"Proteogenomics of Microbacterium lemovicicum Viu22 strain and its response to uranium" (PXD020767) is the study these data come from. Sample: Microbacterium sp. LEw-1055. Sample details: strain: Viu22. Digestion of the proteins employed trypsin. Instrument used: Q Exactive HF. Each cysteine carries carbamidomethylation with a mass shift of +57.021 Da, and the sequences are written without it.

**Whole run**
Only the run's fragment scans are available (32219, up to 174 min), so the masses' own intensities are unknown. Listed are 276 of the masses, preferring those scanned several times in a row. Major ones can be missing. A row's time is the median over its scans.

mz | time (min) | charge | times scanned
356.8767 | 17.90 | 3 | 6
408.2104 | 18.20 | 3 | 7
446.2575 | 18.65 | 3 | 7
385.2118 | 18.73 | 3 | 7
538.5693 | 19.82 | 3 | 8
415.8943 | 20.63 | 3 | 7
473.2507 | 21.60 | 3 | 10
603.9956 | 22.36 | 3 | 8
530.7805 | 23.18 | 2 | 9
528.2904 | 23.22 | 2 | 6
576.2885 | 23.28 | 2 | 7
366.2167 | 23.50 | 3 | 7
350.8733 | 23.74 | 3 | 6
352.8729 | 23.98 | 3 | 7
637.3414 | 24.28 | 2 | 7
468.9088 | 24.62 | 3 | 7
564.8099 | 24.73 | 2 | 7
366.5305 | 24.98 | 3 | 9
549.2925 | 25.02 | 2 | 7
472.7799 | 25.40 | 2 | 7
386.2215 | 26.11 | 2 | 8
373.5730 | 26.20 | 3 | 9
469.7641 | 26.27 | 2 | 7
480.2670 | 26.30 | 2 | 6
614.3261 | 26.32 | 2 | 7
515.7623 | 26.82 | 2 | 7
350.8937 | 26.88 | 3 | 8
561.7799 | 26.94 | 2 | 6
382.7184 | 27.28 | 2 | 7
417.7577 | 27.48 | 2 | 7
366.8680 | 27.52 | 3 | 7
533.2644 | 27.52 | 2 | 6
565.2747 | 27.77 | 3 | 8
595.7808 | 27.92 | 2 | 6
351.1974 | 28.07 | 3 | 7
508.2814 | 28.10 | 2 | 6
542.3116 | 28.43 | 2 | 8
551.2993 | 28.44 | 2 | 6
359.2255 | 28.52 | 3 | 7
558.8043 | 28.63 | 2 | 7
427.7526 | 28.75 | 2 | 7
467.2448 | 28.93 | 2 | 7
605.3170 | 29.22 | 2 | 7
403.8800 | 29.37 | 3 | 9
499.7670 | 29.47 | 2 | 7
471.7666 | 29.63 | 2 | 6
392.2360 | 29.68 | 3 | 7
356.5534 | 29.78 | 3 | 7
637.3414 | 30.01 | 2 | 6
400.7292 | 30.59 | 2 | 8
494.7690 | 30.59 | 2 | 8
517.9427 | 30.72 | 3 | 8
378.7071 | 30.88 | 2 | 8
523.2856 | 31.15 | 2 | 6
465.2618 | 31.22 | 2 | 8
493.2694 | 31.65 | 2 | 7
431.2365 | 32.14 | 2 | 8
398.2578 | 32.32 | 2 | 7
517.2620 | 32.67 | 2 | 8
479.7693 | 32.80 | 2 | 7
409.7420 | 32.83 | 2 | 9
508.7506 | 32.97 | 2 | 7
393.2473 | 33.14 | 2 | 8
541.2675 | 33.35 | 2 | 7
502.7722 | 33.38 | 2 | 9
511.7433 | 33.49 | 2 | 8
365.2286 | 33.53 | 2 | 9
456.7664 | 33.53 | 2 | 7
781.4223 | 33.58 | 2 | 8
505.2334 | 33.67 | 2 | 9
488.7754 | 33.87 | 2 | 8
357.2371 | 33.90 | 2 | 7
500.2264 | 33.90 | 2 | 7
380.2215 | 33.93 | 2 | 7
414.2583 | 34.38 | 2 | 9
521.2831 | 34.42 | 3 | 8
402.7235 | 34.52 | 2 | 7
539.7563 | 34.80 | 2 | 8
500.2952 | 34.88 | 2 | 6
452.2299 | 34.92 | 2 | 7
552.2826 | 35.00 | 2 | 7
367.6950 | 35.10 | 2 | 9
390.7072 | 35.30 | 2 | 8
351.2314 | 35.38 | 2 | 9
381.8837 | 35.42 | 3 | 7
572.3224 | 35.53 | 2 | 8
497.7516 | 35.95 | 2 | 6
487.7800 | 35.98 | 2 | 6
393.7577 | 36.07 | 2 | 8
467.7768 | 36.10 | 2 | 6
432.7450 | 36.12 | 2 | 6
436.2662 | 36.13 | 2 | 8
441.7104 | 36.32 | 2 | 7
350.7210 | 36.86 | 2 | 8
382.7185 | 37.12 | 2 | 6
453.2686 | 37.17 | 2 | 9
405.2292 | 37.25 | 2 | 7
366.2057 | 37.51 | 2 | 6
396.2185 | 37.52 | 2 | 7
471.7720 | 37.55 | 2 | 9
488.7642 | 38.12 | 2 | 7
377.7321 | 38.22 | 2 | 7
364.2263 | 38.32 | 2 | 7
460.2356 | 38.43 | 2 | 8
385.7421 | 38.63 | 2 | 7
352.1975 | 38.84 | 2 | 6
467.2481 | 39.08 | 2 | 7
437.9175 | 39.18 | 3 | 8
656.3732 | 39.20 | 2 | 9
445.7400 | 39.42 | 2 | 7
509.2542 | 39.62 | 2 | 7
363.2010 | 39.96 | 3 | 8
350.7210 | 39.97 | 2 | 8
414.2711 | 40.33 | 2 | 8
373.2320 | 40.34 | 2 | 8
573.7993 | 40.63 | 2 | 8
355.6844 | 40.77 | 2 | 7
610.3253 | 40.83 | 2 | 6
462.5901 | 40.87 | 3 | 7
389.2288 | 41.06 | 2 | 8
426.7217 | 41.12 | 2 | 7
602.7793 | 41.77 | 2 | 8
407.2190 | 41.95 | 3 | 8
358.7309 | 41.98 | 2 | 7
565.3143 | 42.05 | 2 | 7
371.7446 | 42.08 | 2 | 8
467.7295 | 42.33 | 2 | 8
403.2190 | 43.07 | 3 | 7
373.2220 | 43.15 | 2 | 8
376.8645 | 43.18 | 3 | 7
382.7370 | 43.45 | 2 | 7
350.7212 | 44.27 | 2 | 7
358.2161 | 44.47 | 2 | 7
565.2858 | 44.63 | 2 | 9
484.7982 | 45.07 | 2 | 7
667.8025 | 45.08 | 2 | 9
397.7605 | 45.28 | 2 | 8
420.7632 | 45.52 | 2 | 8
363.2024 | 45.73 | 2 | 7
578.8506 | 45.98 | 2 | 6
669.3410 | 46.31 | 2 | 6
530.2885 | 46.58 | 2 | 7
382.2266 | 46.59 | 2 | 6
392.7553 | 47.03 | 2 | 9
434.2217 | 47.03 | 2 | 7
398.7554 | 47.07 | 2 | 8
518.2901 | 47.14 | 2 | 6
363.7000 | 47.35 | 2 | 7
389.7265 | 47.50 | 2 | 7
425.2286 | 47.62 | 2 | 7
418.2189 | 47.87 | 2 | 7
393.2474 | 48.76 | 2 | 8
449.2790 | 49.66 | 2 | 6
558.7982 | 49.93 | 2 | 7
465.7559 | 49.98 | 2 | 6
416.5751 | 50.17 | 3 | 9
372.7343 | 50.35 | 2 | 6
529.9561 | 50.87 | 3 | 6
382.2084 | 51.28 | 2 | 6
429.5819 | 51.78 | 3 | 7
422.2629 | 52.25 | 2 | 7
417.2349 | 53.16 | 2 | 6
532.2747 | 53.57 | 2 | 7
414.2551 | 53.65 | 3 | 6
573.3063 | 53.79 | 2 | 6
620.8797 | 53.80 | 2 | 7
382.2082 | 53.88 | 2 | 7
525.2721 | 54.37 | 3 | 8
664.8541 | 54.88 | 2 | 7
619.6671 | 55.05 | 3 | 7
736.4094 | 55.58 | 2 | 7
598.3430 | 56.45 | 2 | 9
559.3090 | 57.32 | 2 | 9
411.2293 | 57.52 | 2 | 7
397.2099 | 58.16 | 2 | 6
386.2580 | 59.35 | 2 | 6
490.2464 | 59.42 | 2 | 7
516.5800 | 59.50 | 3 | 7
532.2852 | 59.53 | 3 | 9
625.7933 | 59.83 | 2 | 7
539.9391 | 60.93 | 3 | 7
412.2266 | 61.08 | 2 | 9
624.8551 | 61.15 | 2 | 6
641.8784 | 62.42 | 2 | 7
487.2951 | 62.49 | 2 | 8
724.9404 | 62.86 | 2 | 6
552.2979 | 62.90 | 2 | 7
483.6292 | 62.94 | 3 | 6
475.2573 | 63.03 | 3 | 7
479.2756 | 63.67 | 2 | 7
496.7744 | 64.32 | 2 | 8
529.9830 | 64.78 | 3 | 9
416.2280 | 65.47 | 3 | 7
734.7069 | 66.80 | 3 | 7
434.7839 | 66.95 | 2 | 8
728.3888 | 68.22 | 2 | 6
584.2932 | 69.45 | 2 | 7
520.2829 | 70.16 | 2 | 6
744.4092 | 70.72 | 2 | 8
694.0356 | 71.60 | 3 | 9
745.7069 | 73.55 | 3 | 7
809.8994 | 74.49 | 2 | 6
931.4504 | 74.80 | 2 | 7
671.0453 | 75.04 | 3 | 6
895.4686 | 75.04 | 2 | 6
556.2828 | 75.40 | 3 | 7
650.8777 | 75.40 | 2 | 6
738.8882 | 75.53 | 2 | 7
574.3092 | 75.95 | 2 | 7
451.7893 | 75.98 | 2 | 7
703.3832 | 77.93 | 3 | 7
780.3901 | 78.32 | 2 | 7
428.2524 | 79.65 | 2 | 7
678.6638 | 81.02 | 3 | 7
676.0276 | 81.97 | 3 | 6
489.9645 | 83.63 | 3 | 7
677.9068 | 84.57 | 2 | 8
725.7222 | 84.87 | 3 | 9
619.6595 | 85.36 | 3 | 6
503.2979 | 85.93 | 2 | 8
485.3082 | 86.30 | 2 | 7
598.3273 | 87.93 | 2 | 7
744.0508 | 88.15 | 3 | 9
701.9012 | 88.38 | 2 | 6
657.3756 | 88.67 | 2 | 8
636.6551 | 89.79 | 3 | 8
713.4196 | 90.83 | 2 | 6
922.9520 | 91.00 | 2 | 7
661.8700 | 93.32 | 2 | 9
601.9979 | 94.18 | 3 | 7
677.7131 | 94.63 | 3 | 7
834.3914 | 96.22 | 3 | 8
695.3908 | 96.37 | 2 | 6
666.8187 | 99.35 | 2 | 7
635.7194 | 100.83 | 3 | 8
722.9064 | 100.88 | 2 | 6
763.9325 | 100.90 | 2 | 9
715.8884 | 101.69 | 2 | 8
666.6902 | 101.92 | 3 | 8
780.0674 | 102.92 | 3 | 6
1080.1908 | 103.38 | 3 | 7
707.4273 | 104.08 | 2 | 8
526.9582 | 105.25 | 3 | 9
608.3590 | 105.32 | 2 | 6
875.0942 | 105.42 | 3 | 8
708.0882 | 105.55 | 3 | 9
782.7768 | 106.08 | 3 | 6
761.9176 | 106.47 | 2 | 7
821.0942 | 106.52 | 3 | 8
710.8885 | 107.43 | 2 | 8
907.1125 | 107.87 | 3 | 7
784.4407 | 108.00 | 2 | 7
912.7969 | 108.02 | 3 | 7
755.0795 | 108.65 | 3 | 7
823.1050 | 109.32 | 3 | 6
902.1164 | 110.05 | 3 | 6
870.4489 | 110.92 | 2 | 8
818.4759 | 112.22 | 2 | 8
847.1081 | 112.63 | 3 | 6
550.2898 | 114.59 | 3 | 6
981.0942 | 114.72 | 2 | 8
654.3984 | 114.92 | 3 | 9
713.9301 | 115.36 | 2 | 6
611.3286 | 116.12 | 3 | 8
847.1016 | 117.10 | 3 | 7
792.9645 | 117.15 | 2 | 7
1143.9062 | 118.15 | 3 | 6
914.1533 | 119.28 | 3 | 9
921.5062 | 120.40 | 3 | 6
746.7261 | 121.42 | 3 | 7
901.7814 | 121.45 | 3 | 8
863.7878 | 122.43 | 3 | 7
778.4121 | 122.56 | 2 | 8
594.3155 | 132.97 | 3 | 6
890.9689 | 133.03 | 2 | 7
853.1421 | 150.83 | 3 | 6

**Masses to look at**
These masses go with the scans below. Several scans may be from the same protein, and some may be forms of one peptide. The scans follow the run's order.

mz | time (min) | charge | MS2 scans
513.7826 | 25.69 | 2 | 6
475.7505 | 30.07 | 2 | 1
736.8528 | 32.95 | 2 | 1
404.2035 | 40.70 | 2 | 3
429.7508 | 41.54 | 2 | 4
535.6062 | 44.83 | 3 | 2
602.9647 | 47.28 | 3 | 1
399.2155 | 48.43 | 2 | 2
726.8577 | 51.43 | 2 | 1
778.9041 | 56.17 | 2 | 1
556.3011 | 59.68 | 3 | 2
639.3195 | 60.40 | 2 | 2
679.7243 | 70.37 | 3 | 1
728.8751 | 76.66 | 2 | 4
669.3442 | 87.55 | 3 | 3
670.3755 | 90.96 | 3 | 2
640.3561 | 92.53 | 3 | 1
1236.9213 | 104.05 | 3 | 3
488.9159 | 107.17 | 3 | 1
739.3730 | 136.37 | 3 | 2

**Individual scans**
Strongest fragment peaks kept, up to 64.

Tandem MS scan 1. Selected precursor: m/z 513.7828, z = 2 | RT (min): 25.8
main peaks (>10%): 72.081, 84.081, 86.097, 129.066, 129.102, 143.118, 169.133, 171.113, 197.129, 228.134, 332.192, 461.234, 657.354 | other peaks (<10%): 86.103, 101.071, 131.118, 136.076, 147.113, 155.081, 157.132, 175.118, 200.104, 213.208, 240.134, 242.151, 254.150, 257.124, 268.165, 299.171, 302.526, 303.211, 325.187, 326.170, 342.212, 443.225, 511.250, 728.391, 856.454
Sequence: GLGAAPVEGQK
Reliability: 99%
Annotation:
  147.113 y1 +K
  332.192 y3 +GQ
  461.234 y4 +E
  657.354 y6 +PV
  728.391 y7 +A
  856.454 y9 +GA
  171.113 b2 +GL
  228.134 b3 +G
  299.171 b4 +A
  129.102 y1-H2O
  443.225 y4-H2O
  143.118 a2
  129.066 internal-GA
  169.133 internal-PV-CO
  197.129 internal-PV
  200.104 internal-GAA
  240.134 internal-AAP
  242.151 internal-LGA
  268.165 internal-APV
  326.170 internal-PVE
  511.250 internal-PVEGQ
  72.081 imm(V)
  84.081 imm(K-NH3)
  86.097 imm(L/I)
  101.071 imm(Q)

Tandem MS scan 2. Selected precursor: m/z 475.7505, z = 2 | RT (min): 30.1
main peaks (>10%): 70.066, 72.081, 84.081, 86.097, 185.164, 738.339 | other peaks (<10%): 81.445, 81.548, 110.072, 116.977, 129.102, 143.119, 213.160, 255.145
Sequence: IVSYDTPR
Reliability: 60%
Other contenders: anything else (confidence 40%)
Annotation:
  738.339 y6
  213.160 b2 +IV
  255.145 y2-NH3
  185.164 a2
  70.066 imm(P)
  72.081 imm(V)
  86.097 imm(L/I)

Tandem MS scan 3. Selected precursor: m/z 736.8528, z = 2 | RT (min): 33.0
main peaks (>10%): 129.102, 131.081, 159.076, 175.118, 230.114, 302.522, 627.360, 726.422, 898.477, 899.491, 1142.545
Sequence: SAATDEGDVPGQVAR
Reliability: 99%
Annotation:
  175.118 y1 +R
  627.360 y6
  726.422 y7 +V
  898.477 y9 +GD
  1142.545 y11 +DE
  159.076 b2 +SA
  230.114 b3 +A
  131.081 a2

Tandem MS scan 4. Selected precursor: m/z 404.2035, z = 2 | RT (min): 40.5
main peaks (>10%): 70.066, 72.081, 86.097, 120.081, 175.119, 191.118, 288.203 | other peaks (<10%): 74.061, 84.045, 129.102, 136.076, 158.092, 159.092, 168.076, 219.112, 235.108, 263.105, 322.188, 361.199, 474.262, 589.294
Sequence: AFDADLR
Reliability: 60%
Other contenders: anything else (confidence 40%)
Annotation:
  175.119 y1 +R
  288.203 y2 +L
  474.262 y4 +AD
  589.294 y5 +D
  219.112 b2 +AF
  158.092 y1-NH3
  191.118 a2
  235.108 internal-FD-CO
  263.105 internal-FD
  86.097 imm(L/I)
  120.081 imm(F)

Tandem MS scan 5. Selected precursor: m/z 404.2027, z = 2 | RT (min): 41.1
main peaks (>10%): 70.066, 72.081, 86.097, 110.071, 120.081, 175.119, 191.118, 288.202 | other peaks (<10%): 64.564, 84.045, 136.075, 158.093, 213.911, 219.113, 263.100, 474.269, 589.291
Sequence: AFDADLR
Reliability: 75%
Other contenders: anything else (confidence 25%)
Annotation:
  175.119 y1 +R
  288.202 y2 +L
  474.269 y4 +AD
  589.291 y5 +D
  219.113 b2 +AF
  158.093 y1-NH3
  191.118 a2
  263.100 internal-FD
  86.097 imm(L/I)
  120.081 imm(F)

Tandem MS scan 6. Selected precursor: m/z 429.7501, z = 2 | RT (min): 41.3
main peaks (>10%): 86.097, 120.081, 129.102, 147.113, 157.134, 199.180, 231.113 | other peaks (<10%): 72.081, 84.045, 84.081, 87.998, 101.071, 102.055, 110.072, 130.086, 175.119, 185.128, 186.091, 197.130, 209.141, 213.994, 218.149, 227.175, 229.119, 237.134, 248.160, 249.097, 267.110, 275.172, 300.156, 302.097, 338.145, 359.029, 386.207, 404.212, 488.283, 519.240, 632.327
Sequence: LLIDEGAK
Reliability: 99%
Annotation:
  147.113 y1 +K
  218.149 y2 +A
  275.172 y3 +G
  404.212 y4 +E
  519.240 y5 +D
  632.327 y6 +I
  227.175 b2 +LL
  129.102 y1-H2O
  130.086 y1-NH3
  386.207 y4-H2O
  199.180 a2
  229.119 internal-ID
  302.097 internal-DEG
  84.045 imm(E-H2O)
  84.081 imm(K-NH3)
  86.097 imm(L/I)
  102.055 imm(E)

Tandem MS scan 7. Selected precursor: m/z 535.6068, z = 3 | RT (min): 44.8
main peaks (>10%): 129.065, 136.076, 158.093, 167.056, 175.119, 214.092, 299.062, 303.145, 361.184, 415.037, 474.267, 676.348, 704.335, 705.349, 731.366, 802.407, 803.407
Sequence: YRPSAEVAEQLGER
Reliability: 90%
Annotation:
  175.119 y1 +R
  361.184 y3 +GE
  474.267 y4 +L
  731.366 y6 +EQ
  802.407 y7 +A
  704.335 b6
  803.407 b7 +V
  158.093 y1-NH3
  303.145 b2-NH3
  136.076 imm(Y)

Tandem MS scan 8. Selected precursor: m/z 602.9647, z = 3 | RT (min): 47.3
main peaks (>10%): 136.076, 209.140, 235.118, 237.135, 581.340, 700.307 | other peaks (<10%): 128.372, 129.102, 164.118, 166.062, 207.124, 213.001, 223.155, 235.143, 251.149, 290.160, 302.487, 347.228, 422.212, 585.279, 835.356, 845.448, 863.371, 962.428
Sequence: HVAGGYDYVYTPHISK
Reliability: 99%
Annotation:
  347.228 y3 +ISK
  581.340 y5 +PH
  845.448 y7 +YT
  237.135 b2 +HV
  422.212 b5 +AGG
  585.279 b6 +Y
  700.307 b7 +D
  863.371 b8 +Y
  962.428 b9 +V
  129.102 y1-H2O
  290.160 b3-H2O
  209.140 a2
  207.124 internal-PH-CO
  223.155 internal-HI-CO
  235.118 internal-PH
  251.149 internal-HI
  136.076 imm(Y)

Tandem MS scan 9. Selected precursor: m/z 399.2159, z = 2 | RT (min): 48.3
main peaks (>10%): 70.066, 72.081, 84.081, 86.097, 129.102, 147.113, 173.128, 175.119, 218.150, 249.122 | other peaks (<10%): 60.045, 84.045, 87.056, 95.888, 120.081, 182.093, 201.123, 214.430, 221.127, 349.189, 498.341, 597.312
Sequence: SLTFMAK
Reliability: 99%
Annotation:
  147.113 y1 +K
  218.150 y2 +A
  349.189 y3 +M
  597.312 y5 +TF
  201.123 b2 +SL
  129.102 y1-H2O
  60.045 a1
  173.128 a2
  221.127 internal-TF-CO
  249.122 internal-TF
  84.081 imm(K-NH3)
  86.097 imm(L/I)
  120.081 imm(F)

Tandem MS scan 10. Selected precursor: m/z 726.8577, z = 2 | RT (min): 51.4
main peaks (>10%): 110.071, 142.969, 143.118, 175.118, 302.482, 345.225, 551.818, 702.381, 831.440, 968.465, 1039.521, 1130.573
Sequence: GLGGEAHELEDGIR
Reliability: 90%
Annotation:
  175.118 y1 +R
  345.225 y3 +GI
  702.381 y6 +LED
  968.465 y8 +HE
  1039.521 y9 +A
  143.118 a2
  110.071 imm(H)

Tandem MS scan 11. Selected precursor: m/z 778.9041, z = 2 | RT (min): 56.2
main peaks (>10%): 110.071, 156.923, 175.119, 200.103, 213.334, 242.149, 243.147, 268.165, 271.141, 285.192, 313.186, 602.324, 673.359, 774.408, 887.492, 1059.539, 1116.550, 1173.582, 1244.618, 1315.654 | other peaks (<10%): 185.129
Sequence: GALAAGGGDLTAAEQVR
Reliability: 99%
Annotation:
  175.119 y1 +R
  602.324 y5
  673.359 y6 +A
  774.408 y7 +T
  887.492 y8 +L
  1059.539 y10 +GD
  1116.550 y11 +G
  1173.582 y12 +G
  1244.618 y13 +A
  1315.654 y14 +A
  242.149 b3 +GAL
  313.186 b4 +A
  285.192 a4
  185.129 internal-AL
  200.103 internal-AAG

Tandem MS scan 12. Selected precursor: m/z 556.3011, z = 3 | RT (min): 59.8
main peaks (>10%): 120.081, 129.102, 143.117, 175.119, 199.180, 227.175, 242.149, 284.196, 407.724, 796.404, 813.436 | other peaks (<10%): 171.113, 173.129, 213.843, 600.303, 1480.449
Sequence: ILGLAGVDDPEGQARR
Reliability: 90%
Annotation:
  175.119 y1 +R
  813.436 y7
  227.175 b2 +IL
  284.196 b3 +G
  796.404 y7-NH3
  199.180 a2
  143.117 internal-LG-CO
  171.113 internal-LG
  242.149 internal-GLA

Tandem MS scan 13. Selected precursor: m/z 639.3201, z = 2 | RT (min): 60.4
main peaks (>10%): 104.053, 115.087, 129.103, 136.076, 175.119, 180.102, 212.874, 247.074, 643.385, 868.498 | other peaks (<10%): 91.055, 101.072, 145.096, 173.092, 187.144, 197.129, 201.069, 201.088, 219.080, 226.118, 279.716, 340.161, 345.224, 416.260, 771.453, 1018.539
Sequence: MDYPQNLAAVR
Reliability: 99%
Annotation:
  175.119 y1 +R
  345.224 y3 +AV
  416.260 y4 +A
  643.385 y6 +NL
  771.453 y7 +Q
  868.498 y8 +P
  247.074 b2 +MD
  219.080 a2
  226.118 internal-PQ
  340.161 internal-PQN
  101.072 imm(Q)
  104.053 imm(M)
  136.076 imm(Y)

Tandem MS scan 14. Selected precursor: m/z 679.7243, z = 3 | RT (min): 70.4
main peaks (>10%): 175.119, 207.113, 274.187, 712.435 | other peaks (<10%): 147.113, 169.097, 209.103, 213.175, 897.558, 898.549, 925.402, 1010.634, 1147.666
Sequence: AYKEDVLAHLGKPLIDVR
Reliability: 90%
Annotation:
  175.119 y1 +R
  274.187 y2 +V
  712.435 y6
  897.558 y8 +GK
  1010.634 y9 +L
  207.113 a2
  209.103 internal-AH

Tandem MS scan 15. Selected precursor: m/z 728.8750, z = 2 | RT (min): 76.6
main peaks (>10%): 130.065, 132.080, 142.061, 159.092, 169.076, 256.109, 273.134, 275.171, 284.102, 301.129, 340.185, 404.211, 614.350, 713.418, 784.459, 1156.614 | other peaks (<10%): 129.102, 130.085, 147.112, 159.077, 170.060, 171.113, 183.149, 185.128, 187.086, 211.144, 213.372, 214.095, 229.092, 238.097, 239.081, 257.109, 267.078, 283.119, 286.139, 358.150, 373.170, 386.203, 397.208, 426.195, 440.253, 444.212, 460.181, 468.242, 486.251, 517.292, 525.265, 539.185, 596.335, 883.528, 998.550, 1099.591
Sequence: NWGTDVAVPLEGAK
Reliability: 98%
Annotation:
  147.112 y1 +K
  275.171 y3 +GA
  404.211 y4 +E
  517.292 y5 +L
  614.350 y6 +P
  713.418 y7 +V
  784.459 y8 +A
  883.528 y9 +V
  998.550 y10 +D
  1099.591 y11 +T
  1156.614 y12 +G
  301.129 b2 +NW
  358.150 b3 +G
  129.102 y1-H2O
  130.085 y1-NH3
  386.203 y4-H2O
  596.335 y6-H2O
  283.119 b2-H2O
  284.102 b2-NH3
  273.134 a2
  159.077 internal-GT
  171.113 internal-VA
  183.149 internal-PL-CO
  211.144 internal-PL
  286.139 internal-DVA
  340.185 internal-PLE
  373.170 internal-GTDV
  397.208 internal-PLEG
  460.181 internal-WGTD
  468.242 internal-PLEGA
  159.092 imm(W)

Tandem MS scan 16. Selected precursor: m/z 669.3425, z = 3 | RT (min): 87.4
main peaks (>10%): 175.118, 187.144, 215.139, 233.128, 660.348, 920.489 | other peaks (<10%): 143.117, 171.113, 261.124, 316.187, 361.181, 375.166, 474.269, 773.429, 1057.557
Sequence: TLTPYNTSAHFLWIGER
Reliability: 99%
Annotation:
  175.118 y1 +R
  361.181 y3 +GE
  474.269 y4 +I
  660.348 y5 +W
  773.429 y6 +L
  920.489 y7 +F
  1057.557 y8 +H
  215.139 b2 +TL
  316.187 b3 +T
  187.144 a2
  143.117 internal-IG-CO
  171.113 internal-IG
  233.128 internal-PY-CO
  261.124 internal-PY
  375.166 internal-PYN

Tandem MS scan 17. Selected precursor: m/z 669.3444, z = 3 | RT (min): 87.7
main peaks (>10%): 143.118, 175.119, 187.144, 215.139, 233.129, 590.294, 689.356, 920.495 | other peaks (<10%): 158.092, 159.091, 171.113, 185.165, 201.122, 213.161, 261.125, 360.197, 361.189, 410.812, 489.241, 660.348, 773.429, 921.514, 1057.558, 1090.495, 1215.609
The same precursor as scan 16 and at about the same time. Recurring here: scan 16's b2, y1, y3, y5, y6, y7 and y8.
Sequence: TLTPYNTSAHFLWIGER
Reliability: 99%
Annotation:
  175.119 y1 +R
  361.189 y3 +GE
  660.348 y5 +WI
  773.429 y6 +L
  920.495 y7 +F
  1057.558 y8 +H
  1215.609 y10 +SA
  215.139 b2 +TL
  158.092 y1-NH3
  187.144 a2
  143.118 internal-IG-CO
  171.113 internal-IG
  233.129 internal-PY-CO
  261.125 internal-PY
  159.091 imm(W)

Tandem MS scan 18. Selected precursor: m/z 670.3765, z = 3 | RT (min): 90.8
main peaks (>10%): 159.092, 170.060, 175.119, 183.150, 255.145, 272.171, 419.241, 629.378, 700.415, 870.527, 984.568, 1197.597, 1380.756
Sequence: WGALRPGTSVNGLAPLFPR
Reliability: 90%
Annotation:
  175.119 y1 +R
  272.171 y2 +P
  419.241 y3 +F
  629.378 y5 +PL
  700.415 y6 +A
  870.527 y8 +GL
  984.568 y9 +N
  1380.756 b14
  255.145 y2-NH3
  159.092 imm(W)

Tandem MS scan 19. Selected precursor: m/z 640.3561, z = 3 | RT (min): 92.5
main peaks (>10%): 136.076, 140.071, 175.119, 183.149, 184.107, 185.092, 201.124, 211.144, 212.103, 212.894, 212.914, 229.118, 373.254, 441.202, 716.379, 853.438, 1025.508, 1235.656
Sequence: QTIDLLPLTAHPMDVVR
Reliability: 90%
Annotation:
  175.119 y1 +R
  373.254 y3 +VV
  716.379 y6 +PMD
  853.438 y7 +H
  1025.508 y9 +TA
  1235.656 y11 +PL
  212.103 b2-H2O
  441.202 b4-NH3
  183.149 internal-LP-CO
  201.124 internal-ID-CO
  211.144 internal-LP
  229.118 internal-ID

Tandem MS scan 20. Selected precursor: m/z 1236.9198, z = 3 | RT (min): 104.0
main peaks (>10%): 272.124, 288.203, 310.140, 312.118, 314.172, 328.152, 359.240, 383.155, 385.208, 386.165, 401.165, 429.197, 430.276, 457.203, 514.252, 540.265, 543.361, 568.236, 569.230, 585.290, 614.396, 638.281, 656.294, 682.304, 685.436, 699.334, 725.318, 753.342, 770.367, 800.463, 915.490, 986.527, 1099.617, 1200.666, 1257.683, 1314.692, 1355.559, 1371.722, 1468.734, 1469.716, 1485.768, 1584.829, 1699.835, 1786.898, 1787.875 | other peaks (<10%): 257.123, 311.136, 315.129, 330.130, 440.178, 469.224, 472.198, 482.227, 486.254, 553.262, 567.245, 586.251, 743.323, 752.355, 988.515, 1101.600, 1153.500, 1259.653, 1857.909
Sequence: ALEAEANAPTETSSASSSFASDVNGGGTLADDAALAALR
Reliability: 99%
Annotation:
  288.203 y2 +LR
  359.240 y3 +A
  430.276 y4 +A
  543.361 y5 +L
  614.396 y6 +A
  685.436 y7 +A
  800.463 y8 +D
  915.490 y9 +D
  986.527 y10 +A
  1099.617 y11 +L
  1200.666 y12 +T
  1257.683 y13 +G
  1314.692 y14 +G
  1371.722 y15 +G
  1485.768 y16 +N
  1584.829 y17 +V
  1786.898 y19 +SD
  1857.909 y20 +A
  314.172 b3 +ALE
  385.208 b4 +A
  514.252 b5 +E
  585.290 b6 +A
  699.334 b7 +N
  770.367 b8 +A
  1468.734 y16-NH3
  682.304 b7-NH3
  752.355 b8-H2O
  753.342 b8-NH3
  486.254 a5
  257.123 internal-ANA
  272.124 internal-AEA
  310.140 internal-PTE-H2O
  312.118 internal-EAE-H2O
  315.129 internal-EAN
  328.152 internal-PTE
  330.130 internal-EAE
  386.165 internal-AEAN
  401.165 internal-EAEA
  429.197 internal-PTET

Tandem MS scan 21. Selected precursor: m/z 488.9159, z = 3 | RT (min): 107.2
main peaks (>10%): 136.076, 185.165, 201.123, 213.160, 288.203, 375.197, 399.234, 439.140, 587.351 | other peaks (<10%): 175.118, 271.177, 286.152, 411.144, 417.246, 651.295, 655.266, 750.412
Sequence: not identified

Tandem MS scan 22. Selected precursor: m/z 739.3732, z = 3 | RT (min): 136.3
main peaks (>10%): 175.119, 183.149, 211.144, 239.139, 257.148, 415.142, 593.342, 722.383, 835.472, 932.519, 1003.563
Sequence: [Acetyl]-TLIDSNPDSDLAPLEFAVTR
Reliability: 90%
Annotation:
  175.119 y1 +R
  593.342 y5
  722.383 y6 +E
  835.472 y7 +L
  932.519 y8 +P
  1003.563 y9 +A
  257.148 b2 +[Acetyl]-TL
  239.139 b2-H2O
  183.149 internal-PL-CO
  211.144 internal-PL
  415.142 internal-PDSD

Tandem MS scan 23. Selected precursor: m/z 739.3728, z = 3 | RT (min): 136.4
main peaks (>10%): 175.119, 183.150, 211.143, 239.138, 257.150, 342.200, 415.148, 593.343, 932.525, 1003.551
Same precursor as scan 22 and at about the same time. The peaks in common include that scan's b2, y1, y5, y8 and y9.
Sequence: [Acetyl]-TLIDSNPDSDLAPLEFAVTR
Reliability: 90%
Annotation:
  175.119 y1 +R
  593.343 y5
  932.525 y8 +PLE
  1003.551 y9 +A
  257.150 b2 +[Acetyl]-TL
  239.138 b2-H2O
  183.150 internal-PL-CO
  211.143 internal-PL
  342.200 internal-LID
  415.148 internal-PDSD

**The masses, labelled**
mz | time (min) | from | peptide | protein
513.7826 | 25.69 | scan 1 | GLGAAPVEGQK | -
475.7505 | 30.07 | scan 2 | IVSYDTPR (uncertain) | -
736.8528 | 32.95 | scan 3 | SAATDEGDVPGQVAR | -
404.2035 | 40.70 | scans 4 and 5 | AFDADLR (uncertain) | -
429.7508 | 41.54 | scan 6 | LLIDEGAK | -
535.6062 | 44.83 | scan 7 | YRPSAEVAEQLGER | -
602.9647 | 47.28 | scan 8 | HVAGGYDYVYTPHISK | -
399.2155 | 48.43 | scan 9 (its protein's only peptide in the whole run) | SLTFMAK | Glutamine synthetase (A0A2T7WJS7) (rests on one peptide)
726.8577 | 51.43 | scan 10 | GLGGEAHELEDGIR | -
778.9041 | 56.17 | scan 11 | GALAAGGGDLTAAEQVR | -
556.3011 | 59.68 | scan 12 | ILGLAGVDDPEGQARR | -
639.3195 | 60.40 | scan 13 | MDYPQNLAAVR | -
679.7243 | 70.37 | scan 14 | AYKEDVLAHLGKPLIDVR | -
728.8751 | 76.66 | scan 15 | NWGTDVAVPLEGAK | -
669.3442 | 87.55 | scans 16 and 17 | TLTPYNTSAHFLWIGER | -
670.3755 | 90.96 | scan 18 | WGALRPGTSVNGLAPLFPR | -
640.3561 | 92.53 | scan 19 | QTIDLLPLTAHPMDVVR | -
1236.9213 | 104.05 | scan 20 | ALEAEANAPTETSSASSSFASDVNGGGTLADDAALAALR | -
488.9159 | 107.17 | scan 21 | unassigned | -
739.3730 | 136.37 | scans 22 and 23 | [Acetyl]-TLIDSNPDSDLAPLEFAVTR | -